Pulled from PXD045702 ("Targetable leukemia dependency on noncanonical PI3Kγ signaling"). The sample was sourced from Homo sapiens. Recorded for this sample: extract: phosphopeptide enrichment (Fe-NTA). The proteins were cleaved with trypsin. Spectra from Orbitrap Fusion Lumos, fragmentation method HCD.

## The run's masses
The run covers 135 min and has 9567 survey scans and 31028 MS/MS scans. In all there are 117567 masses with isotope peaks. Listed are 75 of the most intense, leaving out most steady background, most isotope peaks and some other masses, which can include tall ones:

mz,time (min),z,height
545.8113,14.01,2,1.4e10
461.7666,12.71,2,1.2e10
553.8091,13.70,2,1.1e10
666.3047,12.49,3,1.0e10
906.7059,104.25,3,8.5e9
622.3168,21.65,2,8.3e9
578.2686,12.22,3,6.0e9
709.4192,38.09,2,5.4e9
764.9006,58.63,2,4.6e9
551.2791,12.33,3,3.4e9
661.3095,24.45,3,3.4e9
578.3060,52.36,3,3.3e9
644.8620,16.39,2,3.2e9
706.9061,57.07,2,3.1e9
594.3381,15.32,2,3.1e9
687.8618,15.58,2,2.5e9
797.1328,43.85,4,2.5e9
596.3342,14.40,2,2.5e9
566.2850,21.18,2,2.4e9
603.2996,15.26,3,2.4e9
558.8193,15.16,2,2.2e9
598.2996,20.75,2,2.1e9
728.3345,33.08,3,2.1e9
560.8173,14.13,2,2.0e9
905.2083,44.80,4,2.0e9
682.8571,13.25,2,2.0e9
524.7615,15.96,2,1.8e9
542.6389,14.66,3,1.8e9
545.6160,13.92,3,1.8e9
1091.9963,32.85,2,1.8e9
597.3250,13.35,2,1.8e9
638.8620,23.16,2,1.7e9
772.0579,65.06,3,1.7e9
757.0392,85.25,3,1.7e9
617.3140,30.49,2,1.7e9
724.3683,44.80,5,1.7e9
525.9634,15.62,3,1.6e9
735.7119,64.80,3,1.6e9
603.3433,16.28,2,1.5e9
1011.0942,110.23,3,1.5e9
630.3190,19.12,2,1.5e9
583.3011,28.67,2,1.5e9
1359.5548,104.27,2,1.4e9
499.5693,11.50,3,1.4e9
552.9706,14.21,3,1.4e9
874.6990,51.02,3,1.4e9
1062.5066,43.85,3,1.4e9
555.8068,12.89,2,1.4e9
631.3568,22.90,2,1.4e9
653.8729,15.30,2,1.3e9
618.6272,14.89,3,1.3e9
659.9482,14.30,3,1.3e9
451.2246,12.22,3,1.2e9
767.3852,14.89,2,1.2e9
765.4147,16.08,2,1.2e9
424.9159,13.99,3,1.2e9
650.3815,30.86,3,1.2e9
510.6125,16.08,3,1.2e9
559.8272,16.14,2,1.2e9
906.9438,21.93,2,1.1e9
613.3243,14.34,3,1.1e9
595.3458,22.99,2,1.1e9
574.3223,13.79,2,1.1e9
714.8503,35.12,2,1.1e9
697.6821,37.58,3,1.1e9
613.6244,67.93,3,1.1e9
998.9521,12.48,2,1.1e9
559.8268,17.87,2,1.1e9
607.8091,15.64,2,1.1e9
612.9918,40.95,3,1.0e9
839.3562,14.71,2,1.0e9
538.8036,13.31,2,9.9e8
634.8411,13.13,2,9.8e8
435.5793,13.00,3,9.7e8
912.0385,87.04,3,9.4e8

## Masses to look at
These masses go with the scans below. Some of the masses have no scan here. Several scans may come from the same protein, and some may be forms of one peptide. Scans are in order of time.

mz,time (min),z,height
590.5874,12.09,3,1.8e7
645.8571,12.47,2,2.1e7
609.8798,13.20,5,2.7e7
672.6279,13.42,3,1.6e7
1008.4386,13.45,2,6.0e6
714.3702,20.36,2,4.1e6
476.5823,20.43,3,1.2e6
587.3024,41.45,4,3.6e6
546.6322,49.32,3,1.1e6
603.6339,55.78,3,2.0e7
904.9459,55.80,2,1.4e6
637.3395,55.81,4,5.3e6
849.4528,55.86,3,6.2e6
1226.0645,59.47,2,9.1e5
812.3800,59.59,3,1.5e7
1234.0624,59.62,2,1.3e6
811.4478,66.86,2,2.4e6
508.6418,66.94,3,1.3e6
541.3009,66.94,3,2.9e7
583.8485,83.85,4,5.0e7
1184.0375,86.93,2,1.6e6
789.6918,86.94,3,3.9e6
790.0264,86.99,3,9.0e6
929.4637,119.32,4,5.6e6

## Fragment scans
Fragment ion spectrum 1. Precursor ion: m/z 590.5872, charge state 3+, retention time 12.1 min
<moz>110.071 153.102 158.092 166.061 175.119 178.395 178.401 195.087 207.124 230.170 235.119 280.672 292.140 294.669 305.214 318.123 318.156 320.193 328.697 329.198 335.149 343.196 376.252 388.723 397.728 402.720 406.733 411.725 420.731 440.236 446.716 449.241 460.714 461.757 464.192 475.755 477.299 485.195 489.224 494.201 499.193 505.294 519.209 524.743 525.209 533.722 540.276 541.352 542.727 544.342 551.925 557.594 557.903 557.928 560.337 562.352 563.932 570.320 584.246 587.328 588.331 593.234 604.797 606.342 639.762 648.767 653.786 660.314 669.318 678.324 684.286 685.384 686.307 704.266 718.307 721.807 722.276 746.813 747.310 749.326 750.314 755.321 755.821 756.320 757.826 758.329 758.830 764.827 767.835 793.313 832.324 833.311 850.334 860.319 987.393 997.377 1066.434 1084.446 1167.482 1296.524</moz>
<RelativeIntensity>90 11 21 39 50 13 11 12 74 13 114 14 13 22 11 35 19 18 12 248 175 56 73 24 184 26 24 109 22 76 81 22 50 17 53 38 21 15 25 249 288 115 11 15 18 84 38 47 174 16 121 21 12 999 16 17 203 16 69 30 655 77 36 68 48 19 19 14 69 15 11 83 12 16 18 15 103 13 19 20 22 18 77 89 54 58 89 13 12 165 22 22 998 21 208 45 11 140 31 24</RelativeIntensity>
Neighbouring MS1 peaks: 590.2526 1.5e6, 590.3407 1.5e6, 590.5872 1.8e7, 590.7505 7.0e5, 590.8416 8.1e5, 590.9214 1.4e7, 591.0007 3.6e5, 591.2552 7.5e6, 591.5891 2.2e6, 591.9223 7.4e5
Matched peaks: 557.928: parent-H3PO4+++, 850.334: y(7), 588.331: b(3)-H3PO4, 494.201: y(8)++, 987.393: y(8), 335.149: y(2), 542.727: y(9)++, 793.313: y(6), 1084.446: y(9), 505.294: b(2), 235.119: int PH, 411.725: b(5)-H3PO4++, 722.276: y(5), 110.071: imm(H), 533.722: y(9)-H2O++, 685.384: b(4)-H3PO4, 593.234: y(4), 440.236: b(6)-H3PO4++, 207.124: int PH-CO, 376.252: b(1), 669.318: b(10)-H3PO4++, 584.246: y(10)-H3PO4++, 464.192: y(3), 175.119: y(1), 460.714: b(5)++, 540.276: b(8)-H3PO4++, 475.755: b(7)-H3PO4++, 604.797: b(9)-H3PO4++, 318.123: y(2)-NH3, 1167.482: y(10)-H3PO4, 489.224: b(6)++, 1296.524: y(11)-H3PO4, 833.311: y(7)-NH3, 832.324: y(7)-H2O, 477.299: a(2), 158.092: y(1)-NH3, 749.326: b(11)-H3PO4++, 648.767: y(11)-H3PO4++, 653.786: b(9)++, 718.307: b(10)++, 704.266: y(5)-H2O, 485.195: y(8)-H2O++, 524.743: b(7)++, 292.140: int PHG, 195.087: int HG, 686.307: b(3), 305.214: whole tag, 1066.434: y(9)-H2O
Peptide call: [+304.2071]-AET[+79.9663]PHGAEEEC[+57.0215]R (confidence 99%)

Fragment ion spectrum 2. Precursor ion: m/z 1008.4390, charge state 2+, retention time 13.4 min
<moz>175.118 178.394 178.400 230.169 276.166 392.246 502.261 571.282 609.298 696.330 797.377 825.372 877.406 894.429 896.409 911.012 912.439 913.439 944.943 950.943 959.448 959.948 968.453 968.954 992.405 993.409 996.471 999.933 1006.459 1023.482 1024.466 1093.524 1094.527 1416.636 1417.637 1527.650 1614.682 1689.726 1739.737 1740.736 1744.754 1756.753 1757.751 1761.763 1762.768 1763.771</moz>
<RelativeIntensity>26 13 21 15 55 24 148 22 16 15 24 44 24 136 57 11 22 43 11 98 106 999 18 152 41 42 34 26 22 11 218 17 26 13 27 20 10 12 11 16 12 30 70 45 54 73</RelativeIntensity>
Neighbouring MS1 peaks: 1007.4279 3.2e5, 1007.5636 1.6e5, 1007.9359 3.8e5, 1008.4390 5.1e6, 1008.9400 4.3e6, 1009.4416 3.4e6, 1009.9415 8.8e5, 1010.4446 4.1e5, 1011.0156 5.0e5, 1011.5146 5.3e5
Matched peaks: 1024.466: b(7), 502.261: y(4), 894.429: y(8)-H3PO4, 959.448: parent-H3PO4++, 896.409: b(6), 276.166: y(2), 825.372: b(5), 993.409: y(8) M+1, 992.405: y(8), 996.471: a(7), 175.118: y(1), 797.377: y(7)-H3PO4, 392.246: b(1), 1006.459: b(7)-H2O, 571.282: y(5)-H3PO4, 1093.524: y(10)-H3PO4, 609.298: b(3), 696.330: b(4), 1416.636: b(11)-H3PO4
Peptide call: [+304.2071]-SGC[+57.0215]SEAQPPES[+79.9663]PETR (confidence 99%)

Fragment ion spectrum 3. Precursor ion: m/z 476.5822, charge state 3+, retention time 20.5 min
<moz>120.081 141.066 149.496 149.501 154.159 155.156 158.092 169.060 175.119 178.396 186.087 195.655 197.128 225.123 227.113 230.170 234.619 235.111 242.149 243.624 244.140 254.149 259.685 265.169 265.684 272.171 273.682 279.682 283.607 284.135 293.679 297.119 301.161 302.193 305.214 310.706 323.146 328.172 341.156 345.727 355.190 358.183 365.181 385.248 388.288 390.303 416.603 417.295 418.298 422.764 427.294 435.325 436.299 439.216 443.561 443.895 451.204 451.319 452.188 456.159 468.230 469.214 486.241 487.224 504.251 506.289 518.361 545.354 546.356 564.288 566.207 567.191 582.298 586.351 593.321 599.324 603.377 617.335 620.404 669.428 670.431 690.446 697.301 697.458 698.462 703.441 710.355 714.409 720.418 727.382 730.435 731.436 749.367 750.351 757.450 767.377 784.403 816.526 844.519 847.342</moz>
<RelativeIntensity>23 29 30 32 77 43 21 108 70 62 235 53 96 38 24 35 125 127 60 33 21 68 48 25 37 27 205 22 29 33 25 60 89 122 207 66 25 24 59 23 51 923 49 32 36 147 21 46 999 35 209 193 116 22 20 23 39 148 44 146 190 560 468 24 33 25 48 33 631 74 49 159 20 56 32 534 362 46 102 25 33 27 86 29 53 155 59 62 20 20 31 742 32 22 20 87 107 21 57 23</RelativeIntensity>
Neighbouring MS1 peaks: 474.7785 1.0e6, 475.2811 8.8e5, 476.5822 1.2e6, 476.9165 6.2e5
Matched peaks: 418.298: b(1), 358.183: y(4)-H3PO4, 731.436: b(4), 546.356: b(2), 599.324: y(6)-H3PO4, 486.241: y(5)-H3PO4, 603.377: b(3), 186.087: int QG, 305.214: whole tag, 567.191: y(5)-NH3, 703.441: a(4), 390.303: a(1), 456.159: y(4), 784.403: y(8)-H3PO4, 301.161: y(3)-H3PO4, 697.301: y(6), 175.119: y(1), 714.409: b(4)-NH3, 242.149: int QL, 844.519: b(5), 586.351: b(3)-NH3, 566.207: y(5)-H2O, 518.361: a(2), 243.624: y(5)-H3PO4++, 283.607: y(5)-H2O++, 816.526: a(5), 158.092: y(1)-NH3, 244.140: y(2)-H3PO4, 727.382: y(7)-H3PO4
Peptide call: [+304.2071]-LQGQLQGGS[+79.9663]R (confidence 99%)

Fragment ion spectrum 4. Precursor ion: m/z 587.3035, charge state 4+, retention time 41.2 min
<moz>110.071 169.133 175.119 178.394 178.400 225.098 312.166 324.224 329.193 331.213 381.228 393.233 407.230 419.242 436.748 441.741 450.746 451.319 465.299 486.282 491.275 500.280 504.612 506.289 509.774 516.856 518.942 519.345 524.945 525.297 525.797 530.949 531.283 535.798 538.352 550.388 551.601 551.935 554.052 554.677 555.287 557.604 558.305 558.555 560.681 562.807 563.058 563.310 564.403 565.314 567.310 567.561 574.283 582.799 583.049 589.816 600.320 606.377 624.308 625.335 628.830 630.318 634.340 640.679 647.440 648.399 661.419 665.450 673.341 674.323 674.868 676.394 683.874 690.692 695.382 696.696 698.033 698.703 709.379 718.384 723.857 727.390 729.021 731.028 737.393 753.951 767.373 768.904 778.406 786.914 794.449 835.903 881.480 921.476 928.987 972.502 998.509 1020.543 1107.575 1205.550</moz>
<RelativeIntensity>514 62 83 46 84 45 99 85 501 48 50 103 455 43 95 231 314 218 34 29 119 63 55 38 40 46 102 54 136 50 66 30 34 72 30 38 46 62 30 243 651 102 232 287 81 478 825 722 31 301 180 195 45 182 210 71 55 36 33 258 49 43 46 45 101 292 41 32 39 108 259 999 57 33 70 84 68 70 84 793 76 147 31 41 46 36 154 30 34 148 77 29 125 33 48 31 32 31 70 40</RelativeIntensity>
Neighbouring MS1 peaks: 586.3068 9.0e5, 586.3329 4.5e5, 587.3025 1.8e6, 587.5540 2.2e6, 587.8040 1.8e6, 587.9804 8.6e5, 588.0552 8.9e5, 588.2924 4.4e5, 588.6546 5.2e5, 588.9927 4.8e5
Matched peaks: 676.394: b(5), 563.058: parent-H3PO4++++ M+1, 718.384: y(14)-H3PO4++, 563.310: b(4), 555.287: y(5), 110.071: imm(H), 329.193: y(3), 562.807: parent-H3PO4++++, 407.230: b(6)++, 450.746: b(7)++, 648.399: a(5), 674.868: y(13)-H3PO4++, 625.335: y(12)-H3PO4++, 441.741: b(7)-H2O++, 583.049: parent-NH3++++, 582.799: parent-H2O++++, 767.373: y(14)++, 786.914: y(15)-H3PO4++, 491.275: b(8)-H2O++, 674.323: y(12)++, 557.604: y(15)+++, 312.166: y(3)-NH3, 175.119: y(1), 723.857: y(13)++, 535.798: b(9)++, 589.816: y(11)-H3PO4++, 500.280: b(8)++, 504.612: b(13)+++, 600.320: b(10)++, 525.297: y(10)-H3PO4++, 628.830: b(11)++, 928.987: y(19)-H3PO4++, 737.393: y(7)-H3PO4, 574.283: y(10)++, 225.098: int HS, 630.318: b(16)+++, 673.341: b(17)+++, 506.289: b(3), 624.308: y(6)-H3PO4, 835.903: y(15)++
Peptide call: [+304.2071]-SGGGLHSVAEGVRLS[+79.9663]PEPGR (confidence 99%)

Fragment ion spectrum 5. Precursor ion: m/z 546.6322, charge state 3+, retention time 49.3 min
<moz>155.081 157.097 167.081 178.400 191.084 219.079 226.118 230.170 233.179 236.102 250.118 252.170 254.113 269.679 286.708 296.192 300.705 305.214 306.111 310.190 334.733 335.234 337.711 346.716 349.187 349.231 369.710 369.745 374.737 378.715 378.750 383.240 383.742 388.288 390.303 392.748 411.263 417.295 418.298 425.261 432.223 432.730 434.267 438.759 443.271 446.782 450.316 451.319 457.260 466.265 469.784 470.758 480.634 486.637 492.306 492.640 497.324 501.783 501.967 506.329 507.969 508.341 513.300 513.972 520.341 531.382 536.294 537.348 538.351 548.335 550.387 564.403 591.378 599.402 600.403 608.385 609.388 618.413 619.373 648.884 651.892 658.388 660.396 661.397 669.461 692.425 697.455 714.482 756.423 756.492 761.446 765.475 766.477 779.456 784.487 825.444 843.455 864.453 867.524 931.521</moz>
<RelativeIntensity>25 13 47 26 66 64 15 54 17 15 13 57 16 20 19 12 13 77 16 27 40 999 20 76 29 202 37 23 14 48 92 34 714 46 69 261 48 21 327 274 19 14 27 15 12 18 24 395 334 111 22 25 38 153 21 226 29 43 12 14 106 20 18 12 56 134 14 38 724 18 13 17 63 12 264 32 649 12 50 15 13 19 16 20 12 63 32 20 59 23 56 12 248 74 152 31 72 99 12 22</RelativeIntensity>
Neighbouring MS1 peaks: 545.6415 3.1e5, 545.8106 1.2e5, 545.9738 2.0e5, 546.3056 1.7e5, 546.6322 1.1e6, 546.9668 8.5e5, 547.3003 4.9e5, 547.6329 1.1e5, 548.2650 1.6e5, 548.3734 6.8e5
Matched peaks: 538.351: y(2), 609.388: y(3), 451.319: y(1), 418.298: b(1), 600.403: b(3)-H3PO4, 784.487: b(5)-H3PO4, 531.382: b(2), 864.453: b(5)-H2O, 305.214: whole tag, 346.716: y(4)-CH4SO++, 779.456: y(5)-CH4SO, 843.455: y(5), 390.303: a(1), 692.425: y(4)-CH4SO, 591.378: y(3)-H2O, 756.423: y(4), 520.341: y(2)-H2O, 378.715: y(4)++, 369.710: y(4)-H2O++, 697.455: b(4)-H3PO4, 825.444: y(5)-H2O, 470.758: y(6)++, 931.521: b(6)-H3PO4, 269.679: y(2)++, 306.111: int SM[+15.9949]A, 438.759: y(6)-CH4SO++, 296.192: y(3)-H2O++, 513.972: parent-H3PO4+++
Peptide call: [+304.2071]-ILS[+79.9663]PSM[+15.9949]ASK[+304.2071] (confidence 99%)

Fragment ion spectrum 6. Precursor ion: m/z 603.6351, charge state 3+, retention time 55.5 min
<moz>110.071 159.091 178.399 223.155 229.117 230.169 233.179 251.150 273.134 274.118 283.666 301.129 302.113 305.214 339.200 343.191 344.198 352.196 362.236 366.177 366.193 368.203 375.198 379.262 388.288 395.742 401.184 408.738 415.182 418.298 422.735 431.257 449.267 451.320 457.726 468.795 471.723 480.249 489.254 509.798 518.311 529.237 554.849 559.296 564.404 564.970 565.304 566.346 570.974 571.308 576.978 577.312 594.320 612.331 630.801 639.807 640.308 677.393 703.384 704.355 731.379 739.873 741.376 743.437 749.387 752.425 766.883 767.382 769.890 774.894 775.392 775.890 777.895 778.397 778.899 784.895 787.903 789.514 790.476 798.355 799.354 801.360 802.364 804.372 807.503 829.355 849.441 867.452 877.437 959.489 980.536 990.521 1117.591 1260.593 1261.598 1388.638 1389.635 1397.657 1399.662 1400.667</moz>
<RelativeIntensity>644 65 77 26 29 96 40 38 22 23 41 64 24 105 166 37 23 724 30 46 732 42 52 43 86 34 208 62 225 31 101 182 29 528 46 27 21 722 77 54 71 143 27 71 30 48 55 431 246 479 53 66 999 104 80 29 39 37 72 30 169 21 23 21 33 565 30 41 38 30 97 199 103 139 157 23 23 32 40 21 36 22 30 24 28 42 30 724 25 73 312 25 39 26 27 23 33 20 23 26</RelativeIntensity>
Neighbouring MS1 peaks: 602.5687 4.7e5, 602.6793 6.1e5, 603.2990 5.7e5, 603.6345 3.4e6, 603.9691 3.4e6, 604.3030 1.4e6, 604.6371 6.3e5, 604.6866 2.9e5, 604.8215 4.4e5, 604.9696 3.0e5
Matched peaks: 594.320: b(3)-H3PO4, 366.193: b(4)-H3PO4++, 867.452: y(4), 480.249: b(6)-H3PO4++, 110.071: imm(H), 752.425: y(3), 451.320: y(1), 571.308: parent-H3PO4+++ M+1, 566.346: y(2), 980.536: y(5), 570.974: parent-H3PO4+++, 415.182: b(4)++, 431.257: b(2)-H3PO4, 731.379: b(4)-H3PO4, 529.237: b(2), 305.214: whole tag, 422.735: b(5)-H3PO4++, 630.801: b(8)-H3PO4++, 959.489: b(6)-H3PO4, 559.296: y(6)++, 159.091: imm(W), 301.129: int YH, 366.177: int HLD, 829.355: b(4), 368.203: y(3)-NH3++, 1117.591: y(6), 251.150: int HL, 362.236: b(1), 849.441: y(4)-H2O, 229.117: int LD, 1261.598: b(8)-H3PO4 M+1, 223.155: int HL-CO, 1260.593: b(8)-H3PO4, 302.113: int DW, 274.118: int DW-CO, 273.134: int YH-CO, 801.360: a(4), 471.723: b(5)++
Peptide call: [+304.2071]-GS[+79.9663]YHLDWDK[+304.2071] (confidence 99%)

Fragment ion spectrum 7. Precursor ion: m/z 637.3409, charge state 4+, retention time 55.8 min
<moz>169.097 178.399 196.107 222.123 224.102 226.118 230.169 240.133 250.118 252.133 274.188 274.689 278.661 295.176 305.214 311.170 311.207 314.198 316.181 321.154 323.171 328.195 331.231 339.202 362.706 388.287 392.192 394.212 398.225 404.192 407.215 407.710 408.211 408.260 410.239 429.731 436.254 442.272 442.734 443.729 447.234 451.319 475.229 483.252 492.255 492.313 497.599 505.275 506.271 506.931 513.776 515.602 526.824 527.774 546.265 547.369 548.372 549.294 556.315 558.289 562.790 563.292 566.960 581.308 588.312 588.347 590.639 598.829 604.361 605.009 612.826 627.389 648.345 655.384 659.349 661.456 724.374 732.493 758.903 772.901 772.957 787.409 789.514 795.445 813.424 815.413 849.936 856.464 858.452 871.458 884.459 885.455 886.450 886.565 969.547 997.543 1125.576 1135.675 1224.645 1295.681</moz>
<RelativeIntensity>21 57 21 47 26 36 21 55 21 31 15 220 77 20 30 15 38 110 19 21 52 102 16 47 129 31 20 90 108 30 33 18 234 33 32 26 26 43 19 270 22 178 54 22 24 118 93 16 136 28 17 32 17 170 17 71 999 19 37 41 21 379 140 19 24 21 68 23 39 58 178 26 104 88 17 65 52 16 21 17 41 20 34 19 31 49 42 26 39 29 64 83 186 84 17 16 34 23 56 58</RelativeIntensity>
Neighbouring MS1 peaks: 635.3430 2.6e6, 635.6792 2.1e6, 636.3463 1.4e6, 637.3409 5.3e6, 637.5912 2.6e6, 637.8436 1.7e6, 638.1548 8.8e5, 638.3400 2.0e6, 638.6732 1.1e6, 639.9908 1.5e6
Matched peaks: 548.372: y(2), 563.292: b(9)++, 443.729: b(6)++, 408.211: b(5)++, 274.689: y(2)++, 886.450: b(6), 451.319: y(1), 612.826: b(10)++, 527.774: b(8)++, 492.313: y(7)++, 648.345: b(11)++, 328.195: b(4)++, 655.384: b(4), 886.565: y(6), 278.661: b(3)++, 661.456: y(3), 1295.681: b(11), 1224.645: b(10), 240.133: int APA, 323.171: int PPGA, 815.413: b(5), 339.202: int PAAV, 442.272: b(1), 858.452: a(6), 556.315: b(3), 226.118: int PGA, 789.514: y(5), 1125.576: b(9), 410.239: int PAAVA, 252.133: int PPG, 305.214: whole tag, 436.254: int PPGAI, 627.389: a(4), 492.255: b(7)++, 483.252: b(7)-H2O++, 169.097: int AP, 526.824: y(8)-H3PO4++, 732.493: y(4), 331.231: y(3)++, 311.170: int APAA
Peptide call: [+304.2071]-HGGVC[+57.0215]APAAVATS[+79.9663]PPGAIPK[+304.2071] (confidence 98%)

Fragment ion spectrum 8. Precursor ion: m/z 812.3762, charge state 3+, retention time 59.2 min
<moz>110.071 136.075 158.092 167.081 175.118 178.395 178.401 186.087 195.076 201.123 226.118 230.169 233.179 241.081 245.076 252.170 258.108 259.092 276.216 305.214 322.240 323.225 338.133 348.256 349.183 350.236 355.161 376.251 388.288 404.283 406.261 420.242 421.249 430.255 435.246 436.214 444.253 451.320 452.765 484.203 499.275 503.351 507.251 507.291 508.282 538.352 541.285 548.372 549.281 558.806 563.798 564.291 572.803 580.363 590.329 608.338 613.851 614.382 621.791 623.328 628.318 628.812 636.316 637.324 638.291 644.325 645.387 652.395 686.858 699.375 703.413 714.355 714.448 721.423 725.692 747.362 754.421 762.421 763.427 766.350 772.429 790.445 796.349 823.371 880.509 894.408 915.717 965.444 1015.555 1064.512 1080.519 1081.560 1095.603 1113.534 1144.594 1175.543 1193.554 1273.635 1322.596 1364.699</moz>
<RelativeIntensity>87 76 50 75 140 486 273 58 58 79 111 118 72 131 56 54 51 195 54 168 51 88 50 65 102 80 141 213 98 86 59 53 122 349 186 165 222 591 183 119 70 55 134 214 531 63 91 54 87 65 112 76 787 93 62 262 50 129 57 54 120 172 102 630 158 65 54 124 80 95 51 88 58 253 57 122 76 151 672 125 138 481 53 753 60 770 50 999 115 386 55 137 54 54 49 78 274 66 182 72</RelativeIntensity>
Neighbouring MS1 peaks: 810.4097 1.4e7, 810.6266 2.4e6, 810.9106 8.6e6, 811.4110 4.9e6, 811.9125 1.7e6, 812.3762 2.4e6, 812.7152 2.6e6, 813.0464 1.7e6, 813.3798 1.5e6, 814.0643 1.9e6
Matched peaks: 965.444: y(10), 894.408: y(9), 823.371: y(8), 790.445: b(5)-H3PO4, 1064.512: y(11), 1193.554: y(12), 608.338: b(3), 721.423: b(4), 507.291: b(2), 376.251: b(1), 1322.596: y(13), 305.214: whole tag, 436.214: y(4), 638.291: y(6), 355.161: int PQE, 175.118: y(1), 507.251: y(5), 766.350: y(7), 484.203: int PQEE, 1015.555: b(7)-H3PO4, 349.183: y(3), 1175.543: y(12)-H2O, 1273.635: b(9)-H3PO4, 348.256: a(1), 590.329: b(3)-H2O, 1113.534: b(7), 703.413: b(4)-H2O, 158.092: y(1)-NH3, 1144.594: b(8)-H3PO4
Peptide call: [+304.2071]-AMTLS[+79.9663]PQEEVAAGQMASSSR (confidence 90%)

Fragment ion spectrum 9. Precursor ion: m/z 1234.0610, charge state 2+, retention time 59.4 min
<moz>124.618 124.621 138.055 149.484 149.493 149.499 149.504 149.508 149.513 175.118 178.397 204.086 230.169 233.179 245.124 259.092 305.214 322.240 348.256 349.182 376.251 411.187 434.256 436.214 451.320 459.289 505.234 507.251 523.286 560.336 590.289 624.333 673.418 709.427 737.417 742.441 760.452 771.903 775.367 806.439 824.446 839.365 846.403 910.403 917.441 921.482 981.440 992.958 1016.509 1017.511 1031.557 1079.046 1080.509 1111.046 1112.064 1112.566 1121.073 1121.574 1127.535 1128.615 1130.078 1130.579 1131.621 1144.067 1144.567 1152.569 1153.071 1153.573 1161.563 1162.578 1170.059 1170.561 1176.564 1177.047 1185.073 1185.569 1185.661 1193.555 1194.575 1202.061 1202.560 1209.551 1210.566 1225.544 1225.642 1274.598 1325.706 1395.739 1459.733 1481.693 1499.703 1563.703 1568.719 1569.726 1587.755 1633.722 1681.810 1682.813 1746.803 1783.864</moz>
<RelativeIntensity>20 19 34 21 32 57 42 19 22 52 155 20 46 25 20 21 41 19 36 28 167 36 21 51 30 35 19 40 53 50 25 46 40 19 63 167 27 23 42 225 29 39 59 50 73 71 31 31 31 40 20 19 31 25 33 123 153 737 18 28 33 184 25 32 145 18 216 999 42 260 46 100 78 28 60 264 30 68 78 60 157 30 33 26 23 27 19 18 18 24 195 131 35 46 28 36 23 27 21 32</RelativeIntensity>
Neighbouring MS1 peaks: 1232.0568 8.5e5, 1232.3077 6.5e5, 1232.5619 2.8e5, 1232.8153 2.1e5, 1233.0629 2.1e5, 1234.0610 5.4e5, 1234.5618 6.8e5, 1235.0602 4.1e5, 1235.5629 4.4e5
Compared with scan 8, the neutral mass is about 32.00 Da heavier. The peaks in common include scan 8's b(1), y(1), y(3), y(4) and y(5).
Matched peaks: 806.439: b(5)-H3PO4, 1499.703: y(15)-CH4SO, 376.251: b(1), 1202.560: parent-CH4SO++ M+1, 1563.703: y(15), 1194.575: b(8)-CH4SO, 917.441: y(10)-CH4SO, 737.417: b(4), 1202.061: parent-CH4SO++, 1185.073: parent-H3PO4++, 846.403: y(9)-CH4SO, 523.286: b(2), 175.118: y(1), 436.214: y(4), 560.336: b(3)-CH4SO, 910.403: y(9), 624.333: b(3), 775.367: y(8)-CH4SO, 305.214: whole tag, 673.418: b(4)-CH4SO, 507.251: y(5), 839.365: y(8), 348.256: a(1), 459.289: b(2)-CH4SO, 1080.509: y(11), 1016.509: y(11)-CH4SO, 981.440: y(10), 1209.551: y(12), 349.182: y(3), 1274.598: y(13)-CH4SO, 1225.544: parent-NH3++, 590.289: y(6)-CH4SO, 1031.557: b(7)-H3PO4, 245.124: y(2)-NH3, 709.427: a(4), 1459.733: b(11)-H3PO4
Peptide call: [+304.2071]-AM[+15.9949]TLS[+79.9663]PQEEVAAGQM[+15.9949]ASSSR (confidence 99%)

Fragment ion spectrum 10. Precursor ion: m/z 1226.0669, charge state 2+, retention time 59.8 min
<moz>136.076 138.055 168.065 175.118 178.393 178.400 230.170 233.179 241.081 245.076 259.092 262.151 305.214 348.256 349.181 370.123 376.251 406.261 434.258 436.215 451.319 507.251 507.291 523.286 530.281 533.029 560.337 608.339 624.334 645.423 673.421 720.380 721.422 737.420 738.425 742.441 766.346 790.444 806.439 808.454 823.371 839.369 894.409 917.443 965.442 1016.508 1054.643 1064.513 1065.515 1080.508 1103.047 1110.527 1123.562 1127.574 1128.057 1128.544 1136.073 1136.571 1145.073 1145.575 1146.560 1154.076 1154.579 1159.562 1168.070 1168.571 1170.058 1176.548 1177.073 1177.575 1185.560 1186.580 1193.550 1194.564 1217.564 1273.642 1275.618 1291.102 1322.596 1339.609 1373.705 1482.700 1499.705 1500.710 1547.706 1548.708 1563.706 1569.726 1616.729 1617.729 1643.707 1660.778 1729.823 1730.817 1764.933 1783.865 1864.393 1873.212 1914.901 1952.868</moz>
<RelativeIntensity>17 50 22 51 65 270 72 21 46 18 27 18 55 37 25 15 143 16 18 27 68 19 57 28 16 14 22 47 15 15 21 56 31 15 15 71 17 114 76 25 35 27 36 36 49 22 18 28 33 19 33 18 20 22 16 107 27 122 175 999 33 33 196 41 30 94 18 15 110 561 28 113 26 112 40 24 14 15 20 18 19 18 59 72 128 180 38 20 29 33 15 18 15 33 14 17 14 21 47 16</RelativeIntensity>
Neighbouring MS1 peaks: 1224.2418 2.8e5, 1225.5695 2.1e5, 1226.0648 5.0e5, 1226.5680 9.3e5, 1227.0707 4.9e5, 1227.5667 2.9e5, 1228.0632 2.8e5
Against scan 9, the neutral mass is about 15.99 Da lighter. Shared peaks include scan 9's b(1), b(2), b(3), b(4), y(1), y(3), y(4) and y(5). Shifted by that mass: scan 9's y(8) to 823.371, y(9) to 894.409, y(10) to 965.442, y(11) to 1064.513, y(12) to 1193.550.
Matched peaks: 1548.708: y(15) M+1, 376.251: b(1), 1547.706: y(15), 1194.564: b(8)-CH4SO, 1177.073: parent-H3PO4++, 806.439: b(5)-H3PO4, 305.214: whole tag, 175.118: y(1), 965.442: y(10), 348.256: a(1), 894.409: y(9), 823.371: y(8), 1617.729: y(16)-H3PO4 M+1, 1065.515: y(11) M+1, 1616.729: y(16)-H3PO4, 523.286: b(2), 1064.513: y(11), 436.215: y(4), 1193.550: y(12), 349.181: y(3), 560.337: b(3)-CH4SO, 673.421: b(4)-CH4SO, 1322.596: y(13), 507.251: y(5), 262.151: y(2), 766.346: y(7), 1729.823: y(17)-H3PO4, 624.334: b(3), 737.420: b(4)
Peptide call: [+304.2071]-AM[+15.9949]TLS[+79.9663]PQEEVAAGQMASSSR (confidence 99%)

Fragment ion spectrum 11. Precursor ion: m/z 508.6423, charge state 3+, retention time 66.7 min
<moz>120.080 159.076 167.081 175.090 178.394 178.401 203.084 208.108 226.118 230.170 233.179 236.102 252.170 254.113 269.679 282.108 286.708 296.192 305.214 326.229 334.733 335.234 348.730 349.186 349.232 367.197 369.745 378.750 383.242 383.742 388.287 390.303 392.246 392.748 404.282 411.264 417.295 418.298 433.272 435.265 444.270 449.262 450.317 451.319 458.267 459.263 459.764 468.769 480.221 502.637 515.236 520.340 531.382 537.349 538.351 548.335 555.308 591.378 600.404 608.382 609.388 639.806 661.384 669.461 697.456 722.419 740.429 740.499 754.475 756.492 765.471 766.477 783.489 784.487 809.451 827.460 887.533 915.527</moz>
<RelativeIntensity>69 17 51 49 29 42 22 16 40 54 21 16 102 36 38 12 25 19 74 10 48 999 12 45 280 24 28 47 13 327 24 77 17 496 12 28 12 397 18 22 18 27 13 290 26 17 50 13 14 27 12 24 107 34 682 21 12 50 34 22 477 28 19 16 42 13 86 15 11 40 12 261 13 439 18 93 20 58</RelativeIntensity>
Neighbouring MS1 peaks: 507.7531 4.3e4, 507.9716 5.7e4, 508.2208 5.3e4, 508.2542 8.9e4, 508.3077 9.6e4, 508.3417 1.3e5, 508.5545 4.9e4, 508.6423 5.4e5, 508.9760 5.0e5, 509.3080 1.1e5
Compared with scan 5, this peptide measures about 113.97 Da lighter. The peaks in common include scan 5's b(1), b(2), y(1), y(2), y(2)++ and y(3).
Matched peaks: 538.351: y(2), 609.388: y(3), 784.487: b(5), 418.298: b(1), 451.319: y(1), 766.477: b(5)-H2O, 531.382: b(2), 827.460: y(5), 740.429: y(4), 390.303: a(1), 305.214: whole tag, 915.527: b(6), 167.081: int S[-18.0106]P, 591.378: y(3)-H2O, 175.090: int MA-CO, 697.456: b(4), 756.492: a(5), 269.679: y(2)++, 254.113: int S[-18.0106]PS, 600.404: b(3), 502.637: parent-H2O+++, 367.197: int LS[-18.0106]PS, 520.340: y(2)-H2O, 203.084: int MA, 887.533: a(6), 296.192: y(3)-H2O++, 809.451: y(5)-H2O, 159.076: int AS, 236.102: int S[-18.0106]PS-H2O, 669.461: a(4), 722.419: y(4)-H2O
Peptide call: [+304.2071]-ILS[-18.0106]PSMASK[+304.2071] (confidence 90%)

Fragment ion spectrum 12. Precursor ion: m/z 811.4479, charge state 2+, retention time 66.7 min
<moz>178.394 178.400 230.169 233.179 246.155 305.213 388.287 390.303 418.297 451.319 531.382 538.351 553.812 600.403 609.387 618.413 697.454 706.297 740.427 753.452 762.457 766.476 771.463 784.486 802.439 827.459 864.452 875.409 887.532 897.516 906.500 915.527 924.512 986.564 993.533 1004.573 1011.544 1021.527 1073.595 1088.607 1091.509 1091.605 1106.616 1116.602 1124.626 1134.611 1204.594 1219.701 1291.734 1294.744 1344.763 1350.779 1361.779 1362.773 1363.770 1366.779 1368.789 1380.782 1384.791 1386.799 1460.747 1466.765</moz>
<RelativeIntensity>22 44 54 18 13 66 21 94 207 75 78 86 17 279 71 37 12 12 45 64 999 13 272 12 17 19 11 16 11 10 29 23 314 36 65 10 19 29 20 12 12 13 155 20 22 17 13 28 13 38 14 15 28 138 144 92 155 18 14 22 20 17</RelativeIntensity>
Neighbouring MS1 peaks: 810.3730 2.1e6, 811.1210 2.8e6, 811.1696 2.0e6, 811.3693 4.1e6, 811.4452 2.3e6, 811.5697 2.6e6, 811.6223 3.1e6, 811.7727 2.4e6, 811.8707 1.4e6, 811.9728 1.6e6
Compared with scan 5, the neutral mass is about 15.99 Da lighter. Shared peaks include that scan's b(1), b(2), y(1), y(2) and y(3). Moved by the same mass: scan 5's y(4) to 740.427, y(5) to 827.459.
Matched peaks: 762.457: parent-H3PO4++, 924.512: y(6), 600.403: b(3)-H3PO4, 418.297: b(1), 1106.616: y(8)-H3PO4, 390.303: a(1), 538.351: y(2), 531.382: b(2), 451.319: y(1), 609.387: y(3), 305.213: whole tag, 993.533: y(7)-H3PO4, 740.427: y(4), 986.564: b(7)-H3PO4, 906.500: y(6)-H2O, 915.527: b(6)-H3PO4, 1073.595: b(8)-H3PO4, 827.459: y(5), 802.439: parent-H2O++, 553.812: y(8)-H3PO4++, 1204.594: y(8), 784.486: b(5)-H3PO4, 1091.509: y(7), 697.454: b(4)-H3PO4, 864.452: b(5)-H2O
Peptide call: [+304.2071]-ILS[+79.9663]PSMASK[+304.2071] (confidence 99%)

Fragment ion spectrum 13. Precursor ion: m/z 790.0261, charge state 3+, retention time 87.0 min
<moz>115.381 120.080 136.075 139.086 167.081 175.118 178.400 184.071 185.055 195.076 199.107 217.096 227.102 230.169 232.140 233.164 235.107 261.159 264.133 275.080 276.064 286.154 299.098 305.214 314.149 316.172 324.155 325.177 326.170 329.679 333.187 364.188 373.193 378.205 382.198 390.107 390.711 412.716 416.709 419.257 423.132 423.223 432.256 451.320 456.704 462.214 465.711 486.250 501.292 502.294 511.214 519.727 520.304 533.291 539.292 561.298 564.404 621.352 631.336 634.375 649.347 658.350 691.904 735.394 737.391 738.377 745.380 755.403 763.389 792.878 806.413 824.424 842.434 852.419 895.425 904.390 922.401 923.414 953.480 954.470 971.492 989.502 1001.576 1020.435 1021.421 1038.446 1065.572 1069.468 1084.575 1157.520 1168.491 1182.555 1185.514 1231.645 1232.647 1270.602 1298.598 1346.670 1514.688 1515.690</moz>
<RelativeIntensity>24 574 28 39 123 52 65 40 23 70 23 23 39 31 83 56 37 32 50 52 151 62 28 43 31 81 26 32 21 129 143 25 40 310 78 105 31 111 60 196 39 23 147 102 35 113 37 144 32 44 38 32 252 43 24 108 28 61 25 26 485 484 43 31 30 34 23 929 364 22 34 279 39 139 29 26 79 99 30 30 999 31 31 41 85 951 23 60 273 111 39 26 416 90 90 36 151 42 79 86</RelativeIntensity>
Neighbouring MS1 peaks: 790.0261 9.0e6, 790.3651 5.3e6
Matched peaks: 971.492: y(9)-H3PO4, 1038.446: b(6), 755.403: y(7), 120.080: imm(F), 649.347: b(3), 658.350: y(6), 1185.514: b(7), 763.389: b(4), 378.205: y(7)++, 824.424: y(8)-H3PO4, 1084.575: y(10)-H3PO4, 520.304: b(2), 419.257: b(1), 276.064: int C[+57.0215]D, 1298.598: b(8), 432.256: y(4), 486.250: y(9)-H3PO4++, 333.187: y(3), 329.679: y(6)++, 412.716: y(8)-H3PO4++, 1157.520: a(7), 561.298: y(5), 390.107: int NC[+57.0215]D, 923.414: b(5), 1232.647: y(11)-H3PO4 M+1, 1231.645: y(11)-H3PO4, 1515.690: b(10)-H3PO4 M+1, 1021.421: b(6)-NH3, 232.140: y(2), 922.401: y(8), 1514.688: b(10)-H3PO4, 621.352: a(3), 1069.468: y(9), 233.164: int FL-CO, 275.080: int NC[+57.0215], 175.118: y(1), 502.294: b(2)-H2O, 305.214: whole tag, 1346.670: y(12)-H3PO4, 1020.435: b(6)-H2O, 423.132: int C[+57.0215]DF, 1168.491: b(7)-NH3, 227.102: int PE, 1270.602: a(8), 738.377: y(7)-NH3, 261.159: int FL, 735.394: a(4), 737.391: y(7)-H2O, 895.425: a(5), 904.390: y(8)-H2O, 1182.555: y(10), 324.155: int PPE, 631.336: b(3)-H2O, 745.380: b(4)-H2O, 199.107: int PE-CO, 423.223: int PPEV, 326.170: int PEV
Peptide call: [+304.2071]-NTENC[+57.0215]DFLFS[+79.9663]PPEVTGR as its M+1 isotope (confidence 99%)

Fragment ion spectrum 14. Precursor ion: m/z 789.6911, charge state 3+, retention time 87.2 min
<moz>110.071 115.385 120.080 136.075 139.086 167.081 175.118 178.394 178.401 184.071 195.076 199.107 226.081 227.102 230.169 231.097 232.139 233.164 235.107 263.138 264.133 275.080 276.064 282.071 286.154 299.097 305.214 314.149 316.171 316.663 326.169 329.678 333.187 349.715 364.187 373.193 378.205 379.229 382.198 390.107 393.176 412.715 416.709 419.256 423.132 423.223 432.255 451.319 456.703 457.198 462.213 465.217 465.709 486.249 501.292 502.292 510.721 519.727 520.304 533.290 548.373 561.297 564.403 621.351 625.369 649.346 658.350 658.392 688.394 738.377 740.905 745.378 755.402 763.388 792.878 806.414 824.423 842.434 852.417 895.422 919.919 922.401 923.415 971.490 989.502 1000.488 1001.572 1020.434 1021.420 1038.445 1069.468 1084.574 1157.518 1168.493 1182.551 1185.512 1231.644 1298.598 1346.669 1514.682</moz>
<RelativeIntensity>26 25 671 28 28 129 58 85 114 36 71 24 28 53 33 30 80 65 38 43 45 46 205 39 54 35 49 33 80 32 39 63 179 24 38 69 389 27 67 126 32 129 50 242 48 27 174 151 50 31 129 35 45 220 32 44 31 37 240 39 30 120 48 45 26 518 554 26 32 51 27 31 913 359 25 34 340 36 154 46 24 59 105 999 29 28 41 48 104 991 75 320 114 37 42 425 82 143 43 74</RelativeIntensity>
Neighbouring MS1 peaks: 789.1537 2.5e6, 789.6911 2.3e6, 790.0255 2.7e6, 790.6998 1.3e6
Matched peaks: 971.490: y(9)-H3PO4, 1038.445: b(6), 755.402: y(7), 120.080: imm(F), 658.350: y(6), 649.346: b(3), 1185.512: b(7), 378.205: y(7)++, 763.388: b(4), 824.423: y(8)-H3PO4, 1084.574: y(10)-H3PO4, 419.256: b(1), 520.304: b(2), 486.249: y(9)-H3PO4++, 276.064: int C[+57.0215]D, 333.187: y(3), 432.255: y(4), 1298.598: b(8), 412.715: y(8)-H3PO4++, 390.107: int NC[+57.0215]D, 561.297: y(5), 1157.518: a(7), 923.415: b(5), 1021.420: b(6)-NH3, 1231.644: y(11)-H3PO4, 232.139: y(2), 1069.468: y(9), 1514.682: b(10)-H3PO4, 329.678: y(6)++, 922.401: y(8), 175.118: y(1), 227.102: int PE, 738.377: y(7)-NH3, 305.214: whole tag, 423.132: int C[+57.0215]DF, 1020.434: b(6)-H2O, 895.422: a(5), 275.080: int NC[+57.0215], 621.351: a(3), 502.292: b(2)-H2O, 1346.669: y(12)-H3PO4, 1182.551: y(10), 326.169: int PEV, 1168.493: b(7)-NH3, 745.378: b(4)-H2O, 231.097: int TE, 423.223: int PPEV, 199.107: int PE-CO
Peptide call: [+304.2071]-NTENC[+57.0215]DFLFS[+79.9663]PPEVTGR (confidence 99%)

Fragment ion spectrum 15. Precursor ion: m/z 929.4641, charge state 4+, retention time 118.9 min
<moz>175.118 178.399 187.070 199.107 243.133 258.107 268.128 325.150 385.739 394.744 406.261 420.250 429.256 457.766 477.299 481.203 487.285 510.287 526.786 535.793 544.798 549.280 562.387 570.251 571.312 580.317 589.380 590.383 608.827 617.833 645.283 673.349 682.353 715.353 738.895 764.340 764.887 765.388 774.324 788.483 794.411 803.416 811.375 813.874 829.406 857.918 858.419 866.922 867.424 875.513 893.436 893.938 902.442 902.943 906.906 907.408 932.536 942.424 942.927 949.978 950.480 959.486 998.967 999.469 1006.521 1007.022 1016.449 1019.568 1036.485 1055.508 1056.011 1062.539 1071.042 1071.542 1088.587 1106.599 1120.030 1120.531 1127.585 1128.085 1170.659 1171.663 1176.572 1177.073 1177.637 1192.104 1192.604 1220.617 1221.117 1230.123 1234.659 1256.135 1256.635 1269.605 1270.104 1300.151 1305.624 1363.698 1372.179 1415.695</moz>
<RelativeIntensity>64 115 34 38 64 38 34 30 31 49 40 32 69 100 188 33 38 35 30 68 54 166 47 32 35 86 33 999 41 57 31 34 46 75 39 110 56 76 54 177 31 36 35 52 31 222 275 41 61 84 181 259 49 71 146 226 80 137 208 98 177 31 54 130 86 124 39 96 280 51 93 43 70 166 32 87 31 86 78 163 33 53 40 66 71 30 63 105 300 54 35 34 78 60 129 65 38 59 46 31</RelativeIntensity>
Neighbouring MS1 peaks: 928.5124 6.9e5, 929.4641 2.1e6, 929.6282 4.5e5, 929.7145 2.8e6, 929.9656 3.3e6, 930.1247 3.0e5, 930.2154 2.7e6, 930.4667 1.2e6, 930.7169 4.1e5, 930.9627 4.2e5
Matched peaks: 590.383: b(3), 1221.117: y(24)-H3PO4++ M+1, 1036.485: y(10), 858.419: y(17)-H3PO4++ M+1, 893.938: y(18)-H3PO4++ M+1, 907.408: y(17)++ M+1, 857.918: y(17)-H3PO4++, 942.927: y(18)++ M+1, 477.299: b(2), 893.436: y(18)-H3PO4++, 788.483: b(5), 950.480: y(19)-H3PO4++ M+1, 549.280: y(5), 1071.542: y(21)-H3PO4++ M+1, 1128.085: y(22)-H3PO4++ M+1, 906.906: y(17)++, 942.424: y(18)++, 1270.104: y(24)++ M+1, 1007.022: y(20)-H3PO4++ M+1, 764.340: y(14)++, 1220.617: y(24)-H3PO4++, 949.978: y(19)-H3PO4++, 1019.568: b(8), 1056.011: y(20)++ M+1, 1106.599: b(9), 1006.521: y(20)-H3PO4++, 875.513: b(6), 932.536: b(7), 1127.585: y(22)-H3PO4++, 1256.635: y(25)-H3PO4++ M+1, 765.388: y(15)-H3PO4++ M+1, 715.353: y(14)-H3PO4++, 1177.637: b(10), 1071.042: y(21)-H3PO4++, 1177.073: y(22)++ M+1, 175.118: y(1), 243.133: int EL, 1192.604: y(23)-H3PO4++ M+1, 1269.605: y(24)++, 1363.698: b(12), 764.887: y(15)-H3PO4++, 998.967: y(19)++, 813.874: y(15)++, 1055.508: y(20)++, 562.387: a(3), 1176.572: y(22)++, 406.261: b(1), 199.107: int PT, 258.107: int AGE, 1234.659: b(11), 811.375: y(7), 187.070: int GE, 1256.135: y(25)-H3PO4++, 1088.587: b(9)-H2O, 1120.030: y(21)++, 829.406: y(16)-H3PO4++, 1192.104: y(23)-H3PO4++
Peptide call: [+304.2071]-TALPTSGSSAGELELLAGEVPARS[+79.9663]PGAFDMSGVR (confidence 99%)

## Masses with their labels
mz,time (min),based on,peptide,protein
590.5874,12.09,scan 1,[+304.2071]-AET[+79.9663]PHGAEEEC[+57.0215]R,TACC3
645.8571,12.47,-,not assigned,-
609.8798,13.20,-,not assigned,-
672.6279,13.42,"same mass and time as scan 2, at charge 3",[+304.2071]-SGC[+57.0215]SEAQPPES[+79.9663]PETR,TACC3
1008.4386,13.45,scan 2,[+304.2071]-SGC[+57.0215]SEAQPPES[+79.9663]PETR,TACC3
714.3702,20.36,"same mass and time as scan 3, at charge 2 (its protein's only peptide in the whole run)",[+304.2071]-LQGQLQGGS[+79.9663]R,COG5 (rests on one peptide)
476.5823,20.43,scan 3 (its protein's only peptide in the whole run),[+304.2071]-LQGQLQGGS[+79.9663]R,COG5 (rests on one peptide)
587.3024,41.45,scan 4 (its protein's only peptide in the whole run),[+304.2071]-SGGGLHSVAEGVRLS[+79.9663]PEPGR,ZNHIT6 (rests on one peptide)
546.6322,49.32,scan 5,[+304.2071]-ILS[+79.9663]PSM[+15.9949]ASK[+304.2071],TACC3
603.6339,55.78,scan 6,[+304.2071]-GS[+79.9663]YHLDWDK[+304.2071],TACC3
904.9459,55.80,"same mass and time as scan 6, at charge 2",[+304.2071]-GS[+79.9663]YHLDWDK[+304.2071],TACC3
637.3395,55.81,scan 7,[+304.2071]-HGGVC[+57.0215]APAAVATS[+79.9663]PPGAIPK[+304.2071],TACC3
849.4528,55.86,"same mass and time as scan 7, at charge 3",[+304.2071]-HGGVC[+57.0215]APAAVATS[+79.9663]PPGAIPK[+304.2071],TACC3
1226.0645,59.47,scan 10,[+304.2071]-AM[+15.9949]TLS[+79.9663]PQEEVAAGQMASSSR,TACC3
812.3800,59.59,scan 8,[+304.2071]-AMTLS[+79.9663]PQEEVAAGQMASSSR,TACC3
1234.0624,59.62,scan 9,[+304.2071]-AM[+15.9949]TLS[+79.9663]PQEEVAAGQM[+15.9949]ASSSR,TACC3
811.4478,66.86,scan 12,[+304.2071]-ILS[+79.9663]PSMASK[+304.2071],TACC3
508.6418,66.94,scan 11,[+304.2071]-ILS[-18.0106]PSMASK[+304.2071],TACC3
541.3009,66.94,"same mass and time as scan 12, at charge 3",[+304.2071]-ILS[+79.9663]PSMASK[+304.2071],TACC3
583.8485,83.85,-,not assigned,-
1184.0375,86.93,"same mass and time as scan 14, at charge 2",[+304.2071]-NTENC[+57.0215]DFLFS[+79.9663]PPEVTGR,TACC3
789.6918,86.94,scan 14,[+304.2071]-NTENC[+57.0215]DFLFS[+79.9663]PPEVTGR,TACC3
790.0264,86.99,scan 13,[+304.2071]-NTENC[+57.0215]DFLFS[+79.9663]PPEVTGR as its M+1 isotope,TACC3
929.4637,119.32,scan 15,[+304.2071]-TALPTSGSSAGELELLAGEVPARS[+79.9663]PGAFDMSGVR,EPN1

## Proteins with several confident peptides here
- Scans 1, 2, 5, 6, 7, 8, 9, 10, 11, 12, 13 and 14: 7 peptides of Transforming acidic coiled-coil-containing protein 3 (TACC3, Q9Y6A5). These scans cover residues 16-32, 69-77, 226-257, 313-332, 401-409 and 424-438 of its 838 residues.